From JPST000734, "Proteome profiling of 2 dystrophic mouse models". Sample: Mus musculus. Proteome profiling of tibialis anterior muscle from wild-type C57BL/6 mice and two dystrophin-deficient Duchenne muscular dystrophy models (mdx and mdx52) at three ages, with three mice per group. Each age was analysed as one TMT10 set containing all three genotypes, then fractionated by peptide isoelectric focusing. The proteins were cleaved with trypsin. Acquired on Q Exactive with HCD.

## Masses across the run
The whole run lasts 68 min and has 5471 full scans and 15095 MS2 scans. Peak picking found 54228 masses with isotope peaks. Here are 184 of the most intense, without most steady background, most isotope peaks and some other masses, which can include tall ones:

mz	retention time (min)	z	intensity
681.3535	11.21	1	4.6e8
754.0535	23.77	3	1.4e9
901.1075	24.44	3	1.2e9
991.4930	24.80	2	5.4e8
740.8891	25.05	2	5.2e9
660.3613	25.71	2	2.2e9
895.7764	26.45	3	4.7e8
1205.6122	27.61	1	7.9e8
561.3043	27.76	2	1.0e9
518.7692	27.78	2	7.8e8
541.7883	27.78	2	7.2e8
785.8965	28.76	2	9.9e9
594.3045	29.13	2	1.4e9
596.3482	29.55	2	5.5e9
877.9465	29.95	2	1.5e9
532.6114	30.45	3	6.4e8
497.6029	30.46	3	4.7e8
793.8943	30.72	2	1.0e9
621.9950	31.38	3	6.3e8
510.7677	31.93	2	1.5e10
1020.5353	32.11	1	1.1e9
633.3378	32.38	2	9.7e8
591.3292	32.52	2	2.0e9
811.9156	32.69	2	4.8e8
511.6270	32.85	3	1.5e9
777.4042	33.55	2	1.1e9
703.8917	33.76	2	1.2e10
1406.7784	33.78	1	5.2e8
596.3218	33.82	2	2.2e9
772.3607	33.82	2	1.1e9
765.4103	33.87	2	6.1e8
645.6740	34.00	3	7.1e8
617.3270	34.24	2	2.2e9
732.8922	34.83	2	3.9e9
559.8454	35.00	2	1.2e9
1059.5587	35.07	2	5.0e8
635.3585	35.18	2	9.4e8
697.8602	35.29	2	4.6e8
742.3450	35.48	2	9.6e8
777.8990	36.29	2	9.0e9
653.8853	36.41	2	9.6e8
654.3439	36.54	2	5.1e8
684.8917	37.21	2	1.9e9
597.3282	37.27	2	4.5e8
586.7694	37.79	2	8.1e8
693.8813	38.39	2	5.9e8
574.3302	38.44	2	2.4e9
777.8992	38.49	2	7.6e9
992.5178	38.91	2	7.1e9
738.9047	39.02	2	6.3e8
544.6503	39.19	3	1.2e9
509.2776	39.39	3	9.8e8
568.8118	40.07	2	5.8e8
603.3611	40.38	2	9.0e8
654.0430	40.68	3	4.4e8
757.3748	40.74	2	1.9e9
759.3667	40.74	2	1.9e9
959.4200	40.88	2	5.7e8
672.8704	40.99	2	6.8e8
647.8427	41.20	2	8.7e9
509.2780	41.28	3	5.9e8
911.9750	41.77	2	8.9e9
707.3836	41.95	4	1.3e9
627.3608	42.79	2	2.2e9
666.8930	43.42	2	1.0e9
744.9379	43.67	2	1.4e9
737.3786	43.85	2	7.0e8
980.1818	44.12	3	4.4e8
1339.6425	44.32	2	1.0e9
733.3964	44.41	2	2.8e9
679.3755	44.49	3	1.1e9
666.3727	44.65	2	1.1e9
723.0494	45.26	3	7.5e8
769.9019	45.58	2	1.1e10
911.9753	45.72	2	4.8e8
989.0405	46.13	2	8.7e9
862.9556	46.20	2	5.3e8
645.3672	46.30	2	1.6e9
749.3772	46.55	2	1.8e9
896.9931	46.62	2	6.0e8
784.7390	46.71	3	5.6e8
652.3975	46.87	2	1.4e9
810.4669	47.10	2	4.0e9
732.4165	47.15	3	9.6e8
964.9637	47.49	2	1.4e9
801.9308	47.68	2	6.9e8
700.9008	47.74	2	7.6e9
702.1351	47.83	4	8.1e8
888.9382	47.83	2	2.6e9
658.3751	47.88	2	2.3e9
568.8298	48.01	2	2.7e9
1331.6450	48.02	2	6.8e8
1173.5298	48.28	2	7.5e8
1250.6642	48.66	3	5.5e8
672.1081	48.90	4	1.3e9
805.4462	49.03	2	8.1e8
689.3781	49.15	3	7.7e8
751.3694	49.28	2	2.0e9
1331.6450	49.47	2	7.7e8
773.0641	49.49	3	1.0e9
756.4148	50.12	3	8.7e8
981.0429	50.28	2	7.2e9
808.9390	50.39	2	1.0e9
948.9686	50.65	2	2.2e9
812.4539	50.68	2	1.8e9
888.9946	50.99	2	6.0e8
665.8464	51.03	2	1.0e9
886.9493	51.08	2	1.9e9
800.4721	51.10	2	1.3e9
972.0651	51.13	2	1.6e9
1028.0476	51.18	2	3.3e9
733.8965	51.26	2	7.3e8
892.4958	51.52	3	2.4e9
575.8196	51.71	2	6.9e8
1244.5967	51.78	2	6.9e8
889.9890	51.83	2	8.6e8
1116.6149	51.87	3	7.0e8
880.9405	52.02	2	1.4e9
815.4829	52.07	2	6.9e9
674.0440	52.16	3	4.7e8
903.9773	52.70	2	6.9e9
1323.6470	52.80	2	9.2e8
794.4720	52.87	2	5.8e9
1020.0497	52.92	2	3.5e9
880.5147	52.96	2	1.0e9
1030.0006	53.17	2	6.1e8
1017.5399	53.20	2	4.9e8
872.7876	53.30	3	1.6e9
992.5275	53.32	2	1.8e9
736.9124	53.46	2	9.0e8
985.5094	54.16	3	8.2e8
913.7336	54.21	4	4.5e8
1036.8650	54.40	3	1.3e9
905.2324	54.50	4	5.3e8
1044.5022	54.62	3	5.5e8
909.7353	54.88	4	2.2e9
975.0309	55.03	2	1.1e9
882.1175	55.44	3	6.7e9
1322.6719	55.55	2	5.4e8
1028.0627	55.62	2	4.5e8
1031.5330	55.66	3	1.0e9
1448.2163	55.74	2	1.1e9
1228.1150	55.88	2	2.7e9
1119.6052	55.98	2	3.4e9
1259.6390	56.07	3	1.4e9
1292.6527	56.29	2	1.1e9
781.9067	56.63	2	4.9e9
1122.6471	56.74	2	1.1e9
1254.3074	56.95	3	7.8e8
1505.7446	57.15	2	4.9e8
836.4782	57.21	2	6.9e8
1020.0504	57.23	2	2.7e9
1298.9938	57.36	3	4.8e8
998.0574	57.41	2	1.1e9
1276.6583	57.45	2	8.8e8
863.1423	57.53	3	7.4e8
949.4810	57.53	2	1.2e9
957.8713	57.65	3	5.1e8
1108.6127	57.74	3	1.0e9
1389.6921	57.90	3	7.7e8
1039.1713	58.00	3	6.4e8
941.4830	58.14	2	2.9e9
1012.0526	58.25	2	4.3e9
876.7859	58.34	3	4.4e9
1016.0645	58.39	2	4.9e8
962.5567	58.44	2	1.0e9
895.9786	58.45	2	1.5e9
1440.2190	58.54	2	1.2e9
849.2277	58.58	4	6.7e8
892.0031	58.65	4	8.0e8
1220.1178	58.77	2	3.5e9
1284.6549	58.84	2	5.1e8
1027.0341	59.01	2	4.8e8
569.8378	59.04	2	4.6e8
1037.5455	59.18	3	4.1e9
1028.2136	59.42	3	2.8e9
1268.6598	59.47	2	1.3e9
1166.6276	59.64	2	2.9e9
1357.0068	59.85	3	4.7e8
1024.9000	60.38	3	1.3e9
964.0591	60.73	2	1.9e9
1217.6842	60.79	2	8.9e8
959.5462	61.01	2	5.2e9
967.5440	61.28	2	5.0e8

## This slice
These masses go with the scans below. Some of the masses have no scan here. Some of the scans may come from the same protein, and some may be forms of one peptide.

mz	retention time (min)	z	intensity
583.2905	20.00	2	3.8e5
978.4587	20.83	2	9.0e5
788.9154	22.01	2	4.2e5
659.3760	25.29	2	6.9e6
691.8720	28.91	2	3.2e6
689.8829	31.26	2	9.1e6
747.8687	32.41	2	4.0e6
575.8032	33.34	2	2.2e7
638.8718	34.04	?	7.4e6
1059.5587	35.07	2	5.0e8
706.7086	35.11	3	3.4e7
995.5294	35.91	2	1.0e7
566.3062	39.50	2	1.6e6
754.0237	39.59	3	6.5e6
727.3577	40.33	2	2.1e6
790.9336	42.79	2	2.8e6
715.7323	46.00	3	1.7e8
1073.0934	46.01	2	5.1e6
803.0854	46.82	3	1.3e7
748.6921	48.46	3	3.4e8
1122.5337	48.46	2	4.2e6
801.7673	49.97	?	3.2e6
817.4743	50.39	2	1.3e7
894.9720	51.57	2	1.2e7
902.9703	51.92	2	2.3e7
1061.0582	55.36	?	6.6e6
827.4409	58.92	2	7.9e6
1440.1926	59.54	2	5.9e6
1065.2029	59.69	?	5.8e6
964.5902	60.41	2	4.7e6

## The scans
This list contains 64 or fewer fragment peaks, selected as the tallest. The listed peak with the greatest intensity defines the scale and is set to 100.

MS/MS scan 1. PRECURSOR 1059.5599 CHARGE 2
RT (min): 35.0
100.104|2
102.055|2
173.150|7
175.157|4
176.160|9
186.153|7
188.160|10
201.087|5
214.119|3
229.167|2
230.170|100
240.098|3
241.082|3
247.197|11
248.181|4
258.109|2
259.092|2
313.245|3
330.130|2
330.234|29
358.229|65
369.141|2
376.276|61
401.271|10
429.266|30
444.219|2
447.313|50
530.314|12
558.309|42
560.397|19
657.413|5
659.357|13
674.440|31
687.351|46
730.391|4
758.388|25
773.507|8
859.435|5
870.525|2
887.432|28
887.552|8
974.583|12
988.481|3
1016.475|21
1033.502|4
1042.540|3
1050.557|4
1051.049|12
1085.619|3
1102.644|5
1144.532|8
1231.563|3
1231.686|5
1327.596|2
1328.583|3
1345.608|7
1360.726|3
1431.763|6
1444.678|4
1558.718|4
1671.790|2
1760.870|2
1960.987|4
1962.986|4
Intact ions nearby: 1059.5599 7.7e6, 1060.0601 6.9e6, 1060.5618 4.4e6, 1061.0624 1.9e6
Ions assigned:
102.055  Imm-E
201.087  int(AE)
214.119  int(NV)
230.170  intact tag
240.098  int(EQ-H2O)
241.082  int(EE-H2O)
258.109  int(EQ)
259.092  int(EE)
330.130  int(AEE)
330.234  a1+
358.229  b1+
376.276  y1+
401.271  a2+
429.266  b2+
447.313  y2+
530.314  a3+
558.309  b3+
560.397  y3+
657.413  y4-NH3+
659.357  a4+
674.440  y4+
687.351  b4+
730.391  a5+
758.388  b5+
773.507  y5+
859.435  a6+
870.525  y6-NH3+
887.432  b6+
887.552  y6+
974.583  y7+
988.481  a7+
1016.475  b7+
1050.557  precursor-H2O++
1051.049  precursor-NH3++
1085.619  y8-NH3+
1102.644  y8+
1144.532  b8+
1231.563  b9+
1231.686  y9+
1327.596  b10-H2O+
1328.583  b10-NH3+
1345.608  b10+
1360.726  y10+
1431.763  y11+
1444.678  b11+
1558.718  b12+
1671.790  b13+
Proposed peptide: (+229.16)-QAEEAEEQSNVNLAK(+229.16)
Confidence: 0.99
Competing matches: none in contention

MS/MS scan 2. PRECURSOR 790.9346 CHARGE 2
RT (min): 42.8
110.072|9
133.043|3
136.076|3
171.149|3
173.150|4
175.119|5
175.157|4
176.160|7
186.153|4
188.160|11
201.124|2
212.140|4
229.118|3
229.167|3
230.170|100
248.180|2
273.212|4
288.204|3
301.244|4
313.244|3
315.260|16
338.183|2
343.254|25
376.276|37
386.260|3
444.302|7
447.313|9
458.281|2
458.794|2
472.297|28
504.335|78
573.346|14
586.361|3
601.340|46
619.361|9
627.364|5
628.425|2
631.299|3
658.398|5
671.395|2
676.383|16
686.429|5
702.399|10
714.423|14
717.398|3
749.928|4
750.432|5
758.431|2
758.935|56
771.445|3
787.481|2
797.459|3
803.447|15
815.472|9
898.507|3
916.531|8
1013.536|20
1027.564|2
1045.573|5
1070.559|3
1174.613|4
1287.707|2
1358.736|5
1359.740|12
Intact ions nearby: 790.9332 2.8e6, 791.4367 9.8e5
Ions assigned:
230.170  intact tag
315.260  a1+
343.254  b1+
376.276  y1+
444.302  a2+
447.313  y2+
472.297  b2+
504.335  y3+
573.346  a3+
601.340  b3+
619.361  y4+
686.429  a4+
702.399  y5-CH4SO+
714.423  b4+
758.935  precursor-CH4SO++
787.481  a5+
797.459  b5-H2O+
803.447  y6-CH4SO+
815.472  b5+
898.507  b6-CH4SO+
916.531  y7-CH4SO+
1013.536  b7-CH4SO+
1045.573  y8-CH4SO+
1070.559  b8-CH4SO+
1174.613  y9-CH4SO+
Proposed peptide: (+229.16)-LEEITM(+15.99)DGAK(+229.16)
Confidence: 0.99
Competing matches: none in contention

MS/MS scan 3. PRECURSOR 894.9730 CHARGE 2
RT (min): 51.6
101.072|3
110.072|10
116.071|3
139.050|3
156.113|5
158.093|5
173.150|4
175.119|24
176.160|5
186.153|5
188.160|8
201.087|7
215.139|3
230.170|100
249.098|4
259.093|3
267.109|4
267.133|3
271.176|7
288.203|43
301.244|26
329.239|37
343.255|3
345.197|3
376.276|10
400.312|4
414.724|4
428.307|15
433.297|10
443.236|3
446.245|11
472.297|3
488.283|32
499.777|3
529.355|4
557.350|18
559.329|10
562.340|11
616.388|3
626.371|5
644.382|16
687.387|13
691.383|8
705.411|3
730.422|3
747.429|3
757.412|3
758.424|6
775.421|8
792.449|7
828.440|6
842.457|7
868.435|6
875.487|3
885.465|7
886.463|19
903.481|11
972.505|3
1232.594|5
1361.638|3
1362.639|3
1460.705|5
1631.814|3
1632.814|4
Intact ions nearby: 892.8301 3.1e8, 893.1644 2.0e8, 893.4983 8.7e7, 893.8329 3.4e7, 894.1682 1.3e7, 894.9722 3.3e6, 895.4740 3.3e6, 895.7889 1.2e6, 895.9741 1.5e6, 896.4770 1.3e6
Ions assigned:
101.072  Imm-Q
158.093  y1-NH3+
175.119  y1+
201.087  int(AE)
215.139  int(TL)
230.170  intact tag
271.176  y2-NH3+
288.203  y2+
301.244  a1+
329.239  b1+
400.312  a2+
428.307  b2+
488.283  y4+
529.355  a3+
557.350  b3+
616.388  a4+
626.371  b4-H2O+
644.382  b4+
747.429  a5+
757.412  b5-H2O+
775.421  b5+
875.487  a6+
885.465  b6-H2O+
886.463  y8+
903.481  b6+
972.505  b7-H2O+
1232.594  y11+
1361.638  y12+
1362.639  y12+ isotope
1460.705  y13+
Proposed peptide: (+229.16)-VVESMQSTLD(-18.01)AEIR
Confidence: 0.50
Competing matches: (+229.16)-VVESMQS(-18.01)TLDAEIR (prob. 0.35); (+229.16)-VVESMQST(-18.01)LDAEIR (prob. 0.05)

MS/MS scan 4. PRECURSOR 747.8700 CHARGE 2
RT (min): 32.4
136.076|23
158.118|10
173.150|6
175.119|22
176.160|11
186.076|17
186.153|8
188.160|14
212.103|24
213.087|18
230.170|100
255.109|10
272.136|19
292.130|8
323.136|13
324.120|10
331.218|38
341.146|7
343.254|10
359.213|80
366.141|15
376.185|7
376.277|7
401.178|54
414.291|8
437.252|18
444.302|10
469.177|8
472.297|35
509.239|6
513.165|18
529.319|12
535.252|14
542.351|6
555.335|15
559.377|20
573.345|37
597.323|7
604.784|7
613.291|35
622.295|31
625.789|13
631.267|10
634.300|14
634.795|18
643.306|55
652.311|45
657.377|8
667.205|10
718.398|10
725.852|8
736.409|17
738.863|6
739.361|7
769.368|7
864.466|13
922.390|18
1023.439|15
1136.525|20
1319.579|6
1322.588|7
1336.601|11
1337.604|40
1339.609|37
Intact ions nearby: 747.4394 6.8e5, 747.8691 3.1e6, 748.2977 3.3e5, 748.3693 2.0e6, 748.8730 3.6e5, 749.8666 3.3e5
Ions assigned:
136.076  Imm-Y
175.119  y1+
230.170  intact tag
255.109  y2-NH3+
272.136  y2+
331.218  a1+
359.213  b1+
401.178  y3+
444.302  a2+
472.297  b2+
555.335  b3-H2O+
573.345  b3+
631.267  y5+
718.398  b4-H2O+
736.409  b4+
738.863  precursor-H2O++
739.361  precursor-NH3++
864.466  b5+
922.390  y7+
1023.439  y8+
1136.525  y9+
Proposed peptide: (+229.16)-ELTYQTEED(-18.01)R
Confidence: 0.90
Competing matches: none in contention

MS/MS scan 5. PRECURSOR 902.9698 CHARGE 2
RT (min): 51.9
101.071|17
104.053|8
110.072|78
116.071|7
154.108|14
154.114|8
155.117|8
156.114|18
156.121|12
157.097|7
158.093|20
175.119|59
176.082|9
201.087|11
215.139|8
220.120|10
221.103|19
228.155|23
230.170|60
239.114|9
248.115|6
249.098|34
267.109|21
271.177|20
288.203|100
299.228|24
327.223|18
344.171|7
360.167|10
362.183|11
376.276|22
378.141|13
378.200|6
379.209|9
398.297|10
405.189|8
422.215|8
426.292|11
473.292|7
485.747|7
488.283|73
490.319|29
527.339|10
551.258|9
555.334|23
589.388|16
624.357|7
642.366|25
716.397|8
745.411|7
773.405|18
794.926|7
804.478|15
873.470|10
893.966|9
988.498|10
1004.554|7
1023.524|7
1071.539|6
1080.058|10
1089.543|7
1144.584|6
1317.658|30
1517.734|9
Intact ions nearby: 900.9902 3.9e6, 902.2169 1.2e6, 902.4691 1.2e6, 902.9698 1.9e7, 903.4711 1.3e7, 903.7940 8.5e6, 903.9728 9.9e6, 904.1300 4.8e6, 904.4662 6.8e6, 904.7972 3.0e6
Ions assigned:
101.071  Imm-Q
104.053  Imm-M
158.093  y1-NH3+
175.119  y1+
230.170  intact tag
271.177  y2-NH3+
288.203  y2+
488.283  y4+
716.397  y6+
745.411  a5+
773.405  b5+
893.966  precursor-H2O++
988.498  b7+
1071.539  b8-H2O+
1089.543  b8+
1317.658  b10+
1517.734  b12+
Proposed peptide: (+229.16)-VVES(-18.01)M(+15.99)QSTLDAEIR
Confidence: 0.20
Competing matches: (+229.16)-VVE(-18.01)SM(+15.99)QSTLDAEIR (prob. 0.10); (+229.16)-VVESM(+15.99)QS(-18.01)TLDAEIR (prob. 0.10)

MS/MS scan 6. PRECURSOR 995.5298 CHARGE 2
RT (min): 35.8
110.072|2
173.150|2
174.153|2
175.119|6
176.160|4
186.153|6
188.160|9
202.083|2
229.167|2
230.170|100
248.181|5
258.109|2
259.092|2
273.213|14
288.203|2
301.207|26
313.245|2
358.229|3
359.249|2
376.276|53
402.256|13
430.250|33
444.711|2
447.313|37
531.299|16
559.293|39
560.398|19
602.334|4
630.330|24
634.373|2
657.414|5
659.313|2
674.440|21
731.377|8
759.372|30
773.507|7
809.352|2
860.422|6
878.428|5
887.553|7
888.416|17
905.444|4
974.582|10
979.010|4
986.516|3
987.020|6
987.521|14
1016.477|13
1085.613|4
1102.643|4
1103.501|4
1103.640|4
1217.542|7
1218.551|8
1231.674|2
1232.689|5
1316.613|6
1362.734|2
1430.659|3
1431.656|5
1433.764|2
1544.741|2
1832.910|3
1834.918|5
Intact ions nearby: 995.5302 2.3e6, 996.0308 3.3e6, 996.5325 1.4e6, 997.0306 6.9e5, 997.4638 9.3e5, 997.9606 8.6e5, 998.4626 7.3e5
Relative to scan 1, the neutral mass is about 128.06 Da lighter. Shared peaks include that scan's y2+, y3+, y4+, y5+, y6+, y7+, y8+ and y9+. Moved by the same mass: that scan's b2+ to 301.207 (b1+ here), b3+ to 430.250 (b2+ here), b4+ to 559.293 (b3+ here), b5+ to 630.330 (b4+ here), b6+ to 759.372 (b5+ here).
Ions assigned:
202.083  int(SN)
230.170  intact tag
258.109  int(EQ)
259.092  int(EE)
273.213  a1+
301.207  b1+
359.249  y1-NH3+
376.276  y1+
402.256  a2+
430.250  b2+
447.313  y2+
531.299  a3+
559.293  b3+
560.398  y3+
602.334  a4+
630.330  b4+
657.414  y4-NH3+
674.440  y4+
731.377  a5+
759.372  b5+
773.507  y5+
860.422  a6+
887.553  y6+
888.416  b6+
974.582  y7+
986.516  precursor-H2O++
987.020  precursor-NH3++
1016.477  b7+
1085.613  y8-NH3+
1102.643  y8+
1103.501  b8+
1103.640  y8+ isotope
1217.542  b9+
1218.551  b9+ isotope
1231.674  y9+
1316.613  b10+
1430.659  b11+
1431.656  b11+ isotope
Proposed peptide: (+229.16)-AEEAEEQSNVNLAK(+229.16)
Confidence: 0.99
Competing matches: none in contention

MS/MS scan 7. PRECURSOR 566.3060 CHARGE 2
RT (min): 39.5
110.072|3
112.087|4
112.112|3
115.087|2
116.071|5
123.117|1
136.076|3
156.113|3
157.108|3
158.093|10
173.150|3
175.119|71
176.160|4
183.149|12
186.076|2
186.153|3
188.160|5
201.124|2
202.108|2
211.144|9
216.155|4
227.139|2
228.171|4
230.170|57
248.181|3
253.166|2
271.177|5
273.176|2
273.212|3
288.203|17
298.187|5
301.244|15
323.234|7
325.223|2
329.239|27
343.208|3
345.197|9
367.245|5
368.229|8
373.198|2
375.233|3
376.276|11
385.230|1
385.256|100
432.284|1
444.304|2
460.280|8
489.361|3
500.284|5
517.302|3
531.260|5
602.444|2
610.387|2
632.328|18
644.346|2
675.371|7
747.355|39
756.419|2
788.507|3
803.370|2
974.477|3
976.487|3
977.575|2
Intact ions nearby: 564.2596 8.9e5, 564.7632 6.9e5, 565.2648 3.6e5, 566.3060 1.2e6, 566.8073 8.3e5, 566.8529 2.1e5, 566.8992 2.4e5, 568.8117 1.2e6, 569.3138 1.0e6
Ions assigned:
112.087  Imm-R-NH3
157.108  y1-H2O+
158.093  y1-NH3+
175.119  y1+
183.149  int(PL-CO)
211.144  int(PL)
230.170  intact tag
271.177  y2-NH3+
288.203  y2+
301.244  a1+
329.239  b1+
367.245  y3-H2O+
368.229  y3-NH3+
385.256  y3+
432.284  a2+
460.280  b2+
500.284  y4+
517.302  b3+
632.328  b4+
747.355  b5+
803.370  y7+
Proposed peptide: (+229.16)-VMGDDPLR
Confidence: 0.99
Competing matches: none in contention

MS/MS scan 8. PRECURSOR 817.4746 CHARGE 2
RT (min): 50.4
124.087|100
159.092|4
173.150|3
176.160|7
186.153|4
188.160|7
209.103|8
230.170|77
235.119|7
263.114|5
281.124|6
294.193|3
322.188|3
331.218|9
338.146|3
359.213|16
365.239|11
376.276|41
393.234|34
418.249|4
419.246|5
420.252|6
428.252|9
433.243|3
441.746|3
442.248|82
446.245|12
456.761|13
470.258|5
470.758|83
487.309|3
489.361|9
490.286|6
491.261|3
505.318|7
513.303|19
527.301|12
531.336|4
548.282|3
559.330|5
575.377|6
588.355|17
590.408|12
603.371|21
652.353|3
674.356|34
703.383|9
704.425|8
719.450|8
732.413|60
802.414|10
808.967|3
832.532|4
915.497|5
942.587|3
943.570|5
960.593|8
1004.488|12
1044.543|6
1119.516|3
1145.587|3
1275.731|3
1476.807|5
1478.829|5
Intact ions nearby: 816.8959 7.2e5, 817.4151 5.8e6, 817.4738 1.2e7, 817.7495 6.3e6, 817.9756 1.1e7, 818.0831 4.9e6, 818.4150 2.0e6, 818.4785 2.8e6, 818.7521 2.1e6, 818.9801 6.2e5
Ions assigned:
230.170  intact tag
331.218  a1+
359.213  b1+
376.276  y1+
418.249  a2+
446.245  b2+
470.258  int(LDQL)
489.361  y2+
531.336  a3+
559.330  b3+
590.408  y3+
674.356  b4+
719.450  y4+
802.414  b5+
808.967  precursor-NH3++
832.532  y5+
915.497  b6+
942.587  y6-H2O+
943.570  y6-NH3+
960.593  y6+
1044.543  b7+
1145.587  b8+
1275.731  y9+
Proposed peptide: (+229.16)-ESLDQLETLK(+229.16)
Confidence: 0.99
Competing matches: none in contention

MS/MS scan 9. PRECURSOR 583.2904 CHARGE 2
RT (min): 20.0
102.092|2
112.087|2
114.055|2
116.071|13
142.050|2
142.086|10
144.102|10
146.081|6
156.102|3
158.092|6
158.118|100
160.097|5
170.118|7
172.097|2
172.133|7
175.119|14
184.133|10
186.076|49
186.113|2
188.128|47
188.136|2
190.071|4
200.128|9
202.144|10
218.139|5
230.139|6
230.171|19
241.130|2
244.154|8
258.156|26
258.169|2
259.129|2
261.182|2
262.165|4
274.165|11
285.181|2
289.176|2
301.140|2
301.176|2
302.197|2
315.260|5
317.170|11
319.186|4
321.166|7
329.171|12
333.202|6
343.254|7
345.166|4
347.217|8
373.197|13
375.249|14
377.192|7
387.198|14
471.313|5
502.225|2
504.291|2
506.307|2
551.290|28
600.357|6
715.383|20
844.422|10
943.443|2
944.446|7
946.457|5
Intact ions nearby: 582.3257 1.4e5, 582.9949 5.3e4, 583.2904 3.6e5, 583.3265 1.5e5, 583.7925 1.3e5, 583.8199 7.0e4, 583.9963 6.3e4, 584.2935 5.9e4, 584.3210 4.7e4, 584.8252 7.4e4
Ions assigned:
112.087  Imm-R-NH3
158.092  y1-NH3+
175.119  y1+
230.171  intact tag
258.156  y2-CH4SO+
315.260  a1+
343.254  b1+
387.198  y3-CH4SO+
471.313  b2+
502.225  y4-CH4SO+
551.290  precursor-CH4SO++
600.357  b3+
715.383  b4+
844.422  b5+
Proposed peptide: (+229.16)-LQEDEM(+15.99)R
Confidence: 0.90
Competing matches: none in contention

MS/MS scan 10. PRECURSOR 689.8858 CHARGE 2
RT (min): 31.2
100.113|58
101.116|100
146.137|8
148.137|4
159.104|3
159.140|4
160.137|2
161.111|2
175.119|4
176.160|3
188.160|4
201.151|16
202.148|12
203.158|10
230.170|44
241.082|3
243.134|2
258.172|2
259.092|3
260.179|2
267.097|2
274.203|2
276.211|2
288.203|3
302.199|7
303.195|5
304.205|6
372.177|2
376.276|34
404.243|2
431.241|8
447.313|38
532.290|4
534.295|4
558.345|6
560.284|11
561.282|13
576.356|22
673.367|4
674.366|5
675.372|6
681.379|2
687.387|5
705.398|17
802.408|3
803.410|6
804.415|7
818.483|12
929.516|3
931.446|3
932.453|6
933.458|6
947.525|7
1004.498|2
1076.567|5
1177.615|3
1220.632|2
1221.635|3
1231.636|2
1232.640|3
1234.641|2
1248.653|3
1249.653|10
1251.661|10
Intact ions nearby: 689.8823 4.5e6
Ions assigned:
230.170  intact tag
372.177  int(IEE)
376.276  y1+
447.313  y2+
558.345  y3-H2O+
576.356  y3+
681.379  precursor-NH3++
687.387  y4-H2O+
705.398  y4+
803.410  b5+
818.483  y5+
932.453  b6+
933.458  b6+ isotope
Proposed peptide: (+229.16)-EMAIEEAK(+229.16)
Confidence: 0.55
Competing matches: none in contention

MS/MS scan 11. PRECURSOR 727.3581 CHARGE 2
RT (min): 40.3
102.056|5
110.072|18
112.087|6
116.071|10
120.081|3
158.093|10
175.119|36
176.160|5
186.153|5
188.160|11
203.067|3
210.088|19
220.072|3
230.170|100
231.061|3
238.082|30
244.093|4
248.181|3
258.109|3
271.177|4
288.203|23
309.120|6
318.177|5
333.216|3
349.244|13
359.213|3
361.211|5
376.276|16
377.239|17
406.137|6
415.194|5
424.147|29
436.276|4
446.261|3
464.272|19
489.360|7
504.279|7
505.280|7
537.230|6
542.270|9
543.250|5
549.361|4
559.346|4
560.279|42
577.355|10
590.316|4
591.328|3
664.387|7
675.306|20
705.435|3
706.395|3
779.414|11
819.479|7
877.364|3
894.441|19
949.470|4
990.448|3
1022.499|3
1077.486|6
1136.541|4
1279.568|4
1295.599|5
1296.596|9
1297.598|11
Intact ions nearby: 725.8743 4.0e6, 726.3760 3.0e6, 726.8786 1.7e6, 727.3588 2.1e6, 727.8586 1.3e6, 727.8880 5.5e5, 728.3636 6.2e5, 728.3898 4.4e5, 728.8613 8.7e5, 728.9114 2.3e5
Ions assigned:
102.056  Imm-E
112.087  Imm-R-NH3
120.081  Imm-F
158.093  y1-NH3+
175.119  y1+
230.170  intact tag
349.244  a1+
377.239  b1+
415.194  y3-NH3+
436.276  a2+
446.261  b2-H2O+
464.272  b2+
542.270  y4-H2O+
543.250  y4-NH3+
549.361  a3+
559.346  b3-H2O+
560.279  y4+
577.355  b3+
664.387  b4+
675.306  y5+
779.414  b5+
877.364  y7+
894.441  b6+
990.448  y8+
1022.499  b7+
1077.486  y9+
Proposed peptide: (+229.16)-FSLSDDQQER
Confidence: 0.99
Competing matches: none in contention

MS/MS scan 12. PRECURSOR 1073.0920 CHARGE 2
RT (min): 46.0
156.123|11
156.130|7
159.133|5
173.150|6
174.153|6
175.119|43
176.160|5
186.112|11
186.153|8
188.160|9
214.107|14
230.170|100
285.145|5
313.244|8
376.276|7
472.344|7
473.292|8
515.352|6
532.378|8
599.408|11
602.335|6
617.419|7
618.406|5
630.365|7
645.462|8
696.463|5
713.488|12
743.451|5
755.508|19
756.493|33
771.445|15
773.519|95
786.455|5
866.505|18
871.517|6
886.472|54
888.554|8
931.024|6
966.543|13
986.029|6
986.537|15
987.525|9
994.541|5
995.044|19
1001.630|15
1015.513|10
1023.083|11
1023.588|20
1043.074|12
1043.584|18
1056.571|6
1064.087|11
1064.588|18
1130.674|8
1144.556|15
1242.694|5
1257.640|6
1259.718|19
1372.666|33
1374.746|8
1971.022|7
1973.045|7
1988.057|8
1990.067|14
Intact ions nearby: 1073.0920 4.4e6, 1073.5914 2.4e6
Ions assigned:
175.119  y1+
230.170  intact tag
515.352  y2-NH3+
532.378  y2+
599.408  int(QLK(+229.16))
630.365  y8++
645.462  y3+
743.451  a4+
755.508  y4-H2O+
756.493  y4-NH3+
771.445  b4+
773.519  y4+
871.517  y5-NH3+
886.472  b5+
888.554  y5+
986.029  b12++
987.525  a6+
1001.630  y6+
1015.513  b6+
1064.087  precursor-H2O++
1064.588  precursor-NH3++
1130.674  y7+
1144.556  b7+
1242.694  y8-NH3+
1257.640  b8+
1259.718  y8+
1372.666  b9+
1374.746  y9+
Proposed peptide: (+229.16)-IAEK(+100.02)DEEIDQLK(+229.16)R
Confidence: 0.90
Competing matches: none in contention

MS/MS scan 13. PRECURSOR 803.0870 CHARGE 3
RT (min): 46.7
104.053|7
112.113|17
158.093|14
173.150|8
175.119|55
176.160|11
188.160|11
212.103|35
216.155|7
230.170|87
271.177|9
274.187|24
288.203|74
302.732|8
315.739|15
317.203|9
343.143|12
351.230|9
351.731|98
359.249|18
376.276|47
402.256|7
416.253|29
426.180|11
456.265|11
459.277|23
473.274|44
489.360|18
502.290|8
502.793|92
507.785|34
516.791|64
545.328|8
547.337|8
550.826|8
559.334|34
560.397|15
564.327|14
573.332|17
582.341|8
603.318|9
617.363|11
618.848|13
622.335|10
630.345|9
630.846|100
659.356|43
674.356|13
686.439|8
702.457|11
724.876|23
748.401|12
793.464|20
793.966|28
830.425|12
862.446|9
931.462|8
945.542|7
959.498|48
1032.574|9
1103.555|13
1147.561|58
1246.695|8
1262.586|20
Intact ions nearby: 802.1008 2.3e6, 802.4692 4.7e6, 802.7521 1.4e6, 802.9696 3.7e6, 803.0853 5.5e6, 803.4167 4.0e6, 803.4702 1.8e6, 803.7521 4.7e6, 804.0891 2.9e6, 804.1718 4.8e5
Ions assigned:
104.053  Imm-M
158.093  y1-NH3+
175.119  y1+
212.103  int(PN)
230.170  intact tag
271.177  y2-NH3+
288.203  y2+
343.143  int(MPN)
351.731  b2++
416.253  b3++
473.274  b4++
507.785  b5-H2O++
516.791  b5++
564.327  b6-H2O++
573.332  b6++
617.363  y5+
622.335  b7-NH3++
630.846  b7++
659.356  b8++
702.457  b2+
724.876  b9++
748.401  y6+
830.425  b11++
862.446  y7+
945.542  b4+
959.498  y8+
1032.574  b5+
1147.561  y10+
1262.586  y11+
Proposed peptide: (+229.16)-K(+229.16)DENSIN(+0.98)GMPNMTVELR
Confidence: 0.99
Competing matches: none in contention

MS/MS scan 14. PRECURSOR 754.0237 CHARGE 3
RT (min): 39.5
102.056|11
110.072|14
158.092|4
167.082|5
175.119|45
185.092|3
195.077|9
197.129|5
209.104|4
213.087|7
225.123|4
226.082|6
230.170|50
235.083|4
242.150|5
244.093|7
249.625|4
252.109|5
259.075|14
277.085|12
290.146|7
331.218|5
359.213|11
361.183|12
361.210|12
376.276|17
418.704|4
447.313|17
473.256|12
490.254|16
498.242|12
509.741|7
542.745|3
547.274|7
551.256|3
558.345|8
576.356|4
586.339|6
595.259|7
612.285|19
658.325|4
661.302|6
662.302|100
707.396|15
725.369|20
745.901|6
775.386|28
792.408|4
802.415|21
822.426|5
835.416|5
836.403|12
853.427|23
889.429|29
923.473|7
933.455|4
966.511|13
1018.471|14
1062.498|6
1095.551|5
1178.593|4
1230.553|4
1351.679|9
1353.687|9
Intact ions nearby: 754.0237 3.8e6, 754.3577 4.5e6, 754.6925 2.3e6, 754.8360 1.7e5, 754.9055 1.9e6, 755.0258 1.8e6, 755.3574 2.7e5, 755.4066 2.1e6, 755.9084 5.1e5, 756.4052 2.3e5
Ions assigned:
102.056  Imm-E
110.072  Imm-H
158.092  y1-NH3+
175.119  y1+
209.104  int(HA)
226.082  int(NE-H2O)
230.170  intact tag
242.150  int(IQ)
244.093  int(NE)
249.625  y4++
252.109  int(NH)
259.075  int(EM(+15.99)-H2O)
277.085  int(EM(+15.99))
290.146  y2+
361.183  y3+
361.210  b1+
418.704  y7-NH3++
490.254  b2+
498.242  y4+
547.274  b3+
595.259  y5-NH3+
612.285  y5+
662.302  b4+
725.369  y6+
775.386  b5+
836.403  y7-NH3+
853.427  y7+
889.429  b6+
966.511  y8+
1018.471  b7+
1095.551  y9+
1178.593  y10-CH4SO+
1230.553  b9-CH4SO+
Proposed peptide: (+229.16)-MEGDLNEM(+15.99)EIQLNHAN(+0.98)R
Confidence: 0.99
Competing matches: none in contention

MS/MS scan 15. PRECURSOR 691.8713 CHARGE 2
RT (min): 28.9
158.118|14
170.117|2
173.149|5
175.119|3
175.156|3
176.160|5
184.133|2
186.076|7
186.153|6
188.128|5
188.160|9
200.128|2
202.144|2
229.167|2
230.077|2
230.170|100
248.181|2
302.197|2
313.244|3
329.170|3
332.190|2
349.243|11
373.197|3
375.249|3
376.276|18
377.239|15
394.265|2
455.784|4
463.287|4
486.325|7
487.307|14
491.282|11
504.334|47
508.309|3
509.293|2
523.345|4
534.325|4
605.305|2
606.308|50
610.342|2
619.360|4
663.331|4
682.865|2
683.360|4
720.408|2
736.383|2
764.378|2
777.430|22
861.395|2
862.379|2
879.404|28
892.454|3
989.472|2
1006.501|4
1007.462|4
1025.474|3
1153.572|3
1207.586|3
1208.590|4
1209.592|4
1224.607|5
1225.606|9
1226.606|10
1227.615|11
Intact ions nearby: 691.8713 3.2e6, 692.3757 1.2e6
Ions assigned:
230.170  intact tag
376.276  y1+
486.325  y2-H2O+
487.307  y2-NH3+
504.334  y2+
606.308  b3+
619.360  y3+
682.865  precursor-H2O++
683.360  precursor-NH3++
736.383  a5+
764.378  b5+
777.430  y5+
861.395  b6-H2O+
879.404  b6+
1007.462  b7+
Proposed peptide: (+229.16)-DAW(+3.99)ASDQK(+229.16)
Confidence: 0.85
Competing matches: none in contention

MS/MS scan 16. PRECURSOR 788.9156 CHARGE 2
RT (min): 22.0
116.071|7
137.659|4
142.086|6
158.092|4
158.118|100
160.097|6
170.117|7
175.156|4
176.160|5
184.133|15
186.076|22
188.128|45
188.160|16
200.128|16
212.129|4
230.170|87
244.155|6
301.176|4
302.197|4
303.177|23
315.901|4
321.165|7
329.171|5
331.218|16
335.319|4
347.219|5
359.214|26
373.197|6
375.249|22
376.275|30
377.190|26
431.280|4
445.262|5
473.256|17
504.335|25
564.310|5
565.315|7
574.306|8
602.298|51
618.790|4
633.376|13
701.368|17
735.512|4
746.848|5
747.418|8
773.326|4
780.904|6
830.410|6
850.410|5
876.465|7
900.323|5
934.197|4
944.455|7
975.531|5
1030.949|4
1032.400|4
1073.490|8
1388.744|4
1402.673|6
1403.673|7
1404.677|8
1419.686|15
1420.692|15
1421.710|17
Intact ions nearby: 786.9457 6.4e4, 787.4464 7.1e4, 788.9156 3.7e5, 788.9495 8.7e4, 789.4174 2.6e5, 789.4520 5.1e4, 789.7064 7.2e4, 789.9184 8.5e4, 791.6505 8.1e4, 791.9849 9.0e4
Ions assigned:
230.170  intact tag
331.218  a1+
359.214  b1+
376.275  y1+
445.262  a2+
473.256  b2+
504.335  y2+
574.306  a3+
602.298  b3+
633.376  y3+
701.368  b4+
747.418  y4+
830.410  b5+
876.465  y5+
944.455  b6+
975.531  y6+
1073.490  b7+
Proposed peptide: (+229.16)-ENEVENEQK(+229.16)
Confidence: 0.99
Competing matches: none in contention

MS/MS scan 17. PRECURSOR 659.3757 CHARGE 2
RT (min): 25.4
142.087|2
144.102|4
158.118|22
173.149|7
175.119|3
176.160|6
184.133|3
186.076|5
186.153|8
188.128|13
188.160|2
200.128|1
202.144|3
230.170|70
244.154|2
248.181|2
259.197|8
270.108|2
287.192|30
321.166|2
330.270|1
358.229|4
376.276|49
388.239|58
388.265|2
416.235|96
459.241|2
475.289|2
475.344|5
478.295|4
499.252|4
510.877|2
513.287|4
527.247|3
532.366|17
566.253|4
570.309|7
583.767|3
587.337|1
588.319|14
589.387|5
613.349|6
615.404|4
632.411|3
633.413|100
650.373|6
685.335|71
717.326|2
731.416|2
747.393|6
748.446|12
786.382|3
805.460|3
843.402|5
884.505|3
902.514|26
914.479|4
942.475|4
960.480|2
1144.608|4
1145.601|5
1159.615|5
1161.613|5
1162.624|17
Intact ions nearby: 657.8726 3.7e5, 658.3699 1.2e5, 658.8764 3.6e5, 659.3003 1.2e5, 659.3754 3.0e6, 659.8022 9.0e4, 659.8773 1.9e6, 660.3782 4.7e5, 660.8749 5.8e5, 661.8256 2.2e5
Ions assigned:
230.170  intact tag
259.197  a1+
270.108  int(PGD)
287.192  b1+
376.276  y1+
388.239  a2+
416.235  b2+
475.344  y2+
513.287  b3+
527.247  int(PGDTGV)
532.366  y3+
570.309  b4+
615.404  y4-H2O+
633.413  y4+
650.373  precursor-H2O++
685.335  b5+
731.416  y5-NH3+
748.446  y5+
786.382  b6+
805.460  y6+
843.402  b7+
884.505  y7-H2O+
902.514  y7+
914.479  a8+
942.475  b8+
Proposed peptide: (+229.16)-GEPGDTGVK(+229.16)
Confidence: 0.99
Competing matches: none in contention

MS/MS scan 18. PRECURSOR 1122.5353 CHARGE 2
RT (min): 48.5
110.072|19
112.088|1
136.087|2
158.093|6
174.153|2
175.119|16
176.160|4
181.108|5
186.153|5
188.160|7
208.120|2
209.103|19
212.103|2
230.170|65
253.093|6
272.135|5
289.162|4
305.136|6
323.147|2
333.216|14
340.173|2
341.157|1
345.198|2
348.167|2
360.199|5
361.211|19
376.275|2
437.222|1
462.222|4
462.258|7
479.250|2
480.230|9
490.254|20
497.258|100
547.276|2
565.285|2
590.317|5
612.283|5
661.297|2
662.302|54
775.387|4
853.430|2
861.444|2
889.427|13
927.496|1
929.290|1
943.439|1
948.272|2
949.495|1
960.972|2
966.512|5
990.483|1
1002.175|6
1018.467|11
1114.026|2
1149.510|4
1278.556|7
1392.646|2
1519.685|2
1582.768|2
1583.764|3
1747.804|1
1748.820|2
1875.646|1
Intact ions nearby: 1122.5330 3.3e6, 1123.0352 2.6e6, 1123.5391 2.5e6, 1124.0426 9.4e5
Relative to scan 14, this peptide measures about 15.99 Da lighter. The peaks in common include that scan's b4+, b5+, b6+, b7+, y1+, y5+, y7+ and y8+.
Ions assigned:
110.072  Imm-H
112.088  Imm-R-NH3
158.093  y1-NH3+
175.119  y1+
181.108  int(HA-CO)
209.103  int(HA)
230.170  intact tag
253.093  int(N(+0.98)H)
272.135  y2-NH3+
289.162  y2+
323.147  int(HAN)
333.216  a1+
360.199  y3+
361.211  b1+
462.258  a2+
479.250  y4-H2O+
480.230  y4-NH3+
490.254  b2+
497.258  y4+
547.276  b3+
612.283  y5+
662.302  b4+
775.387  b5+
853.430  y7+
889.427  b6+
949.495  y8-NH3+
966.512  y8+
990.483  a7+
1018.467  b7+
1114.026  precursor-NH3++
1149.510  b8+
1278.556  b9+
1519.685  b11+
1582.768  y13+
1583.764  y13+ isotope
1747.804  b13+
1748.820  b13+ isotope
Proposed peptide: (+229.16)-MEGDLNEMEIQLN(+0.98)HANR
Confidence: 0.99
Competing matches: none in contention

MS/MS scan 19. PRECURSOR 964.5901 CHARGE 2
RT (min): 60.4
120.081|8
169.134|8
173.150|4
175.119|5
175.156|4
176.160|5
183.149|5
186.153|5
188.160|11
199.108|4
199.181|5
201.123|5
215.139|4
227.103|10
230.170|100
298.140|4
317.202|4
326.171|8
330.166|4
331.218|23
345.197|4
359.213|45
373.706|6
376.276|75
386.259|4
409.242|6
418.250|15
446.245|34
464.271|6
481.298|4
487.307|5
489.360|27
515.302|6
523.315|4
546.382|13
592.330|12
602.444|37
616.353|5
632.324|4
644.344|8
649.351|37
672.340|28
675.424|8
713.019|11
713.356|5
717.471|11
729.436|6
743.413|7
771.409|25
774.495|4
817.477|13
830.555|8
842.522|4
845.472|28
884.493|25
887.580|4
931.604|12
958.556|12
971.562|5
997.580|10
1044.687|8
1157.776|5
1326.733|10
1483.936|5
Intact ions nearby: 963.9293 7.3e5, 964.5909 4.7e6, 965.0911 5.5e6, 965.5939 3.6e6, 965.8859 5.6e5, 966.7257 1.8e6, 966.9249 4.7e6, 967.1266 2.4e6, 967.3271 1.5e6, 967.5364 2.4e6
Ions assigned:
199.108  int(PE-CO)
215.139  int(LT)
227.103  int(PE)
230.170  intact tag
326.171  int(PEV)
330.166  int(TLD)
331.218  a1+
359.213  b1+
376.276  y1+
418.250  a2+
446.245  b2+
489.360  y2+
515.302  a3+
602.444  y3+
644.344  a4+
672.340  b4+
717.471  y4+
743.413  a5+
771.409  b5+
830.555  y5+
884.493  b6+
931.604  y6+
997.580  b7+
1044.687  y7+
1157.776  y8+
1326.733  b10+
Proposed peptide: (+229.16)-ESPEVLLTLDILK(+229.16)
Confidence: 0.99
Competing matches: none in contention

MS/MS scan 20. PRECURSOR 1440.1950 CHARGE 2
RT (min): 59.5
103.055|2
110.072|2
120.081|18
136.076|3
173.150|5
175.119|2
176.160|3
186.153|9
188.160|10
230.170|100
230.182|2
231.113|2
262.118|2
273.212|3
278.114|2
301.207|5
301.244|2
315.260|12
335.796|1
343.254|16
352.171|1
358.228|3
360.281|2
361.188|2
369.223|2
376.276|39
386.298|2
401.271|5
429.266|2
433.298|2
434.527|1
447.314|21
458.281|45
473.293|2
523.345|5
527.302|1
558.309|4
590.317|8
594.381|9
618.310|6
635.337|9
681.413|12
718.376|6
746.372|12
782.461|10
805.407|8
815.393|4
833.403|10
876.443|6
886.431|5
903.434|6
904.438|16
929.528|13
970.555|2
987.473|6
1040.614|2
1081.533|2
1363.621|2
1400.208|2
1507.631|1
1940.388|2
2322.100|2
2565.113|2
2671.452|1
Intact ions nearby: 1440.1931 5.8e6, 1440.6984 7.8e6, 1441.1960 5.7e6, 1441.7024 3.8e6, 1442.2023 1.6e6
Ions assigned:
120.081  Imm-F
136.076  Imm-Y
230.170  intact tag
262.118  int(FN)
278.114  int(YN)
315.260  a1+
343.254  b1+
361.188  int(NFV)
376.276  y1+
447.314  y2+
458.281  b2+
590.317  a3+
594.381  y3+
618.310  b3+
681.413  y4+
718.376  y10-NH3++
746.372  b4+
782.461  y5+
805.407  a5+
815.393  b5-H2O+
833.403  b5+
876.443  a6+
886.431  b6-H2O+
904.438  b6+
929.528  y6+
987.473  b7-CH4SO+
1363.621  b10-CH4SO+
Proposed peptide: (+229.16)-LDC(+57.02)QSAM(+15.99)FNDYNFVFTSFAK(+229.16)
Confidence: 0.99
Competing matches: none in contention

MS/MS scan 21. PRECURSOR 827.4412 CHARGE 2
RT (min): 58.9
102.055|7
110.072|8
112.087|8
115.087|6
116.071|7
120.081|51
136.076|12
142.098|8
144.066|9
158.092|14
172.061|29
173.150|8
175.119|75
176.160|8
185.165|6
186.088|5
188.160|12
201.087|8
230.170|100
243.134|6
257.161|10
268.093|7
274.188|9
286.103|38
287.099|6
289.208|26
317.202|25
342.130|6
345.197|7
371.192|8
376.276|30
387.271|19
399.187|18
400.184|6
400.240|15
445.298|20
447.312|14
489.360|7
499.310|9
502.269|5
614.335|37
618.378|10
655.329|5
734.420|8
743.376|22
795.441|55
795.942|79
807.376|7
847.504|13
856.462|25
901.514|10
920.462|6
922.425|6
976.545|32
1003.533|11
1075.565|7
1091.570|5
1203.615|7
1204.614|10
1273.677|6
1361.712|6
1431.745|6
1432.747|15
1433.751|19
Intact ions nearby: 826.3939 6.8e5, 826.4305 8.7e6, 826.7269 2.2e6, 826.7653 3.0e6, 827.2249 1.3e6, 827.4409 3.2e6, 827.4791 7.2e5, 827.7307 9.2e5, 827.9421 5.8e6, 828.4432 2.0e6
Ions assigned:
102.055  Imm-E
112.087  Imm-R-NH3
120.081  Imm-F
158.092  y1-NH3+
175.119  y1+
230.170  intact tag
257.161  y2-NH3+
274.188  y2+
289.208  a1+
317.202  b1+
387.271  y3+
400.240  b2-CH4SO+
499.310  b3-CH4SO+
614.335  b4-CH4SO+
734.420  y6+
743.376  b5-CH4SO+
795.441  precursor-CH4SO++
795.942  precursor-CH4SO++ isotope
807.376  b5+
847.504  y7+
856.462  b6-CH4SO+
920.462  b6+
976.545  y8+
1003.533  b7-CH4SO+
1091.570  y9+
1203.615  b9-CH4SO+
1204.614  b9-CH4SO+ isotope
1273.677  y11-CH4SO+
Proposed peptide: (+229.16)-SM(+15.99)VDELFAEIVR
Confidence: 0.99
Competing matches: none in contention

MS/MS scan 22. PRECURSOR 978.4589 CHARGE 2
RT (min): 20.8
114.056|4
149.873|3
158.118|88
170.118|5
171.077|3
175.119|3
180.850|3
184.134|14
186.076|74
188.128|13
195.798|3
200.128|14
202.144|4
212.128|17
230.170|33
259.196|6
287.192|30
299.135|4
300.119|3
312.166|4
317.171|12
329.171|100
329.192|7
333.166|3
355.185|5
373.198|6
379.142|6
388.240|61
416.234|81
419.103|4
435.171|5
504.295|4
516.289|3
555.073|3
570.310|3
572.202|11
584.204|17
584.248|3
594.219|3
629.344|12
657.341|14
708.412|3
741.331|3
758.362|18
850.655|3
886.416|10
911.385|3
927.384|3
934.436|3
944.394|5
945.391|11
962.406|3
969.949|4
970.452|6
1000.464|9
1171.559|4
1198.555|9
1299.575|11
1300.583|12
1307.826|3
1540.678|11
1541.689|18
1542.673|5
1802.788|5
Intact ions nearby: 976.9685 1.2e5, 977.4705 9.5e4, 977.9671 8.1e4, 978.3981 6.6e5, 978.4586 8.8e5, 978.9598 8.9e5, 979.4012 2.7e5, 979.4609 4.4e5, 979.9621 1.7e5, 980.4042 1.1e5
Ions assigned:
175.119  y1+
230.170  intact tag
259.196  a1+
287.192  b1+
299.135  int(P(+15.99)GQ)
300.119  int(P(+15.99)GE)
312.166  y3-NH3+
329.192  y3+
388.240  a2+
416.234  b2+
570.310  b4+
584.248  int(P(+15.99)GQMGP)
629.344  a5+
657.341  b5+
741.331  y7-NH3+
758.362  y7+
886.416  y9+
969.949  precursor-NH3++
970.452  precursor-NH3++ isotope
1000.464  y10+
1198.555  b11+
1299.575  y13+
1300.583  y13+ isotope
1540.678  y16+
1541.689  y16+ isotope
Proposed peptide: (+229.16)-GEPGSP(+15.99)GENGAP(+15.99)GQMGPR
Confidence: 0.50
Competing matches: (+229.16)-GEPGSP(+15.99)GENGAPGQM(+15.99)GPR (prob. 0.25)

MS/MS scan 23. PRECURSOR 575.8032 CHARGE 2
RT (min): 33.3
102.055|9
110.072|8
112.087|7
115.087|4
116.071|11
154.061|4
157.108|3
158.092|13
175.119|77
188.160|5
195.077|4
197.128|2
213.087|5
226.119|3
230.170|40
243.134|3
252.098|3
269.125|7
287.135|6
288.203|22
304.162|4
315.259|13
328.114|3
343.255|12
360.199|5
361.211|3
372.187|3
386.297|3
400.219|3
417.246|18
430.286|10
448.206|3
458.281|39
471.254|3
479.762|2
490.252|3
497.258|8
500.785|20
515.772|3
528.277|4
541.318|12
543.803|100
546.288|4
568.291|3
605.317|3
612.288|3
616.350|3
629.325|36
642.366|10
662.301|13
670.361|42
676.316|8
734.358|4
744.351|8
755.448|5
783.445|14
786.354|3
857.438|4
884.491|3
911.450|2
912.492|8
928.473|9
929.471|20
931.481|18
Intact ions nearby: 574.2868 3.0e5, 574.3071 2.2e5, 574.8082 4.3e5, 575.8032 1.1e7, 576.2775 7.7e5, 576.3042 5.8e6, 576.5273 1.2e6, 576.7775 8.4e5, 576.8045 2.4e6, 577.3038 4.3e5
Ions assigned:
102.055  Imm-E
112.087  Imm-R-NH3
157.108  y1-H2O+
158.092  y1-NH3+
175.119  y1+
230.170  intact tag
287.135  y2-NH3+
304.162  y2+
315.259  a1+
343.255  b1+
400.219  y3-NH3+
417.246  y3+
430.286  a2+
458.281  b2+
528.277  y4-H2O+
541.318  b3-CH4SO+
543.803  precursor-CH4SO++
546.288  y4+
605.317  b3+
629.325  y5-CH4SO+
670.361  b4-CH4SO+
734.358  b4+
744.351  y6-CH4SO+
783.445  b5-CH4SO+
912.492  b6-CH4SO+
Proposed peptide: (+229.16)-LDM(+15.99)EIER
Confidence: 0.99
Competing matches: none in contention

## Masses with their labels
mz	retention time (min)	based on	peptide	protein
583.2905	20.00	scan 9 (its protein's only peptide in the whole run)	(+229.16)-LQEDEM(+15.99)R	Ubxn1 (rests on one peptide)
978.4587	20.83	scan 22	(+229.16)-GEPGSP(+15.99)GENGAP(+15.99)GQMGPR (only a guess)	Col1a1, if the peptide is right
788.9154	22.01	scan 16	(+229.16)-ENEVENEQK(+229.16)	Myh4
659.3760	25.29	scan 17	(+229.16)-GEPGDTGVK(+229.16)	Col1a1
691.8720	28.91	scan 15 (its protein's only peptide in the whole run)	(+229.16)-DAW(+3.99)ASDQK(+229.16)	Vps35l (rests on one peptide)
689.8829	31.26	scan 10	(+229.16)-EMAIEEAK(+229.16) (uncertain)	-
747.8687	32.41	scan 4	(+229.16)-ELTYQTEED(-18.01)R	Myh4 (or a close relative)
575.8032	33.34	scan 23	(+229.16)-LDM(+15.99)EIER	Dync1h1
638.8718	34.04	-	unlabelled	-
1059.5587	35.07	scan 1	(+229.16)-QAEEAEEQSNVNLAK(+229.16)	Myh4 (or a close relative)
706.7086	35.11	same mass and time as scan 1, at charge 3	(+229.16)-QAEEAEEQSNVNLAK(+229.16)	Myh4 (or a close relative)
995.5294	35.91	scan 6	(+229.16)-AEEAEEQSNVNLAK(+229.16)	Myh4 (or a close relative)
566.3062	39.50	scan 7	(+229.16)-VMGDDPLR	Agl
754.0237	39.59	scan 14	(+229.16)-MEGDLNEM(+15.99)EIQLNHAN(+0.98)R	Myh4 (or a close relative)
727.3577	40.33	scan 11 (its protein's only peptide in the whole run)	(+229.16)-FSLSDDQQER	Ankrd11 (rests on one peptide)
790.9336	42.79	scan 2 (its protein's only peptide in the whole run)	(+229.16)-LEEITM(+15.99)DGAK(+229.16)	Nop56 (rests on one peptide)
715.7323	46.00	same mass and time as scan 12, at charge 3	(+229.16)-IAEK(+100.02)DEEIDQLK(+229.16)R	Myh4 (or a close relative)
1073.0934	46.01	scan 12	(+229.16)-IAEK(+100.02)DEEIDQLK(+229.16)R	Myh4 (or a close relative)
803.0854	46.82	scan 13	(+229.16)-K(+229.16)DENSIN(+0.98)GMPNMTVELR	Agl
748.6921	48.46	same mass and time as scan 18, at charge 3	(+229.16)-MEGDLNEMEIQLN(+0.98)HANR	Myh4 (or a close relative)
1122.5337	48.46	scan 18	(+229.16)-MEGDLNEMEIQLN(+0.98)HANR	Myh4 (or a close relative)
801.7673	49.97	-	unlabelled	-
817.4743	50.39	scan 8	(+229.16)-ESLDQLETLK(+229.16)	Myh4 (or a close relative)
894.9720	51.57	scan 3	(+229.16)-VVESMQSTLD(-18.01)AEIR (site uncertain)	Myh4 (or a close relative)
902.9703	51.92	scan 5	(+229.16)-VVES(-18.01)M(+15.99)QSTLDAEIR (only a guess)	Myh4 (or a close relative), if the peptide is right
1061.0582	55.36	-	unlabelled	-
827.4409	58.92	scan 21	(+229.16)-SM(+15.99)VDELFAEIVR	Rap2c
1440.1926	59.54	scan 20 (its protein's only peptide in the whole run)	(+229.16)-LDC(+57.02)QSAM(+15.99)FNDYNFVFTSFAK(+229.16)	Amd1 (or a close relative) (rests on one peptide)
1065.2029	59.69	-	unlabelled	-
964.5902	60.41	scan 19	(+229.16)-ESPEVLLTLDILK(+229.16)	Dync1h1

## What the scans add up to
- Scans 1, 3, 4, 6, 8, 12, 14, 16 and 18: 8 peptides of Myosin-4 (Myh4, Q5SX39). These scans cover residues 1494-1503, 1580-1592, 1597-1610, 1622-1638, 1827-1835, 1853-1862 and 1885-1899 of its 1939 residues. 7 of the peptides could also come from a close relative. Scan 5 may belong here too.
- Scans 7 and 13: 2 peptides of Glycogen debranching enzyme (Agl, F8VPN4). These scans cover residues 462-469 and 791-807 of its 1532 residues.
- Scans 19 and 23: 2 peptides of Cytoplasmic dynein 1 heavy chain 1 (Dync1h1, Q9JHU4). These scans cover residues 291-303 and 901-907 of its 4644 residues.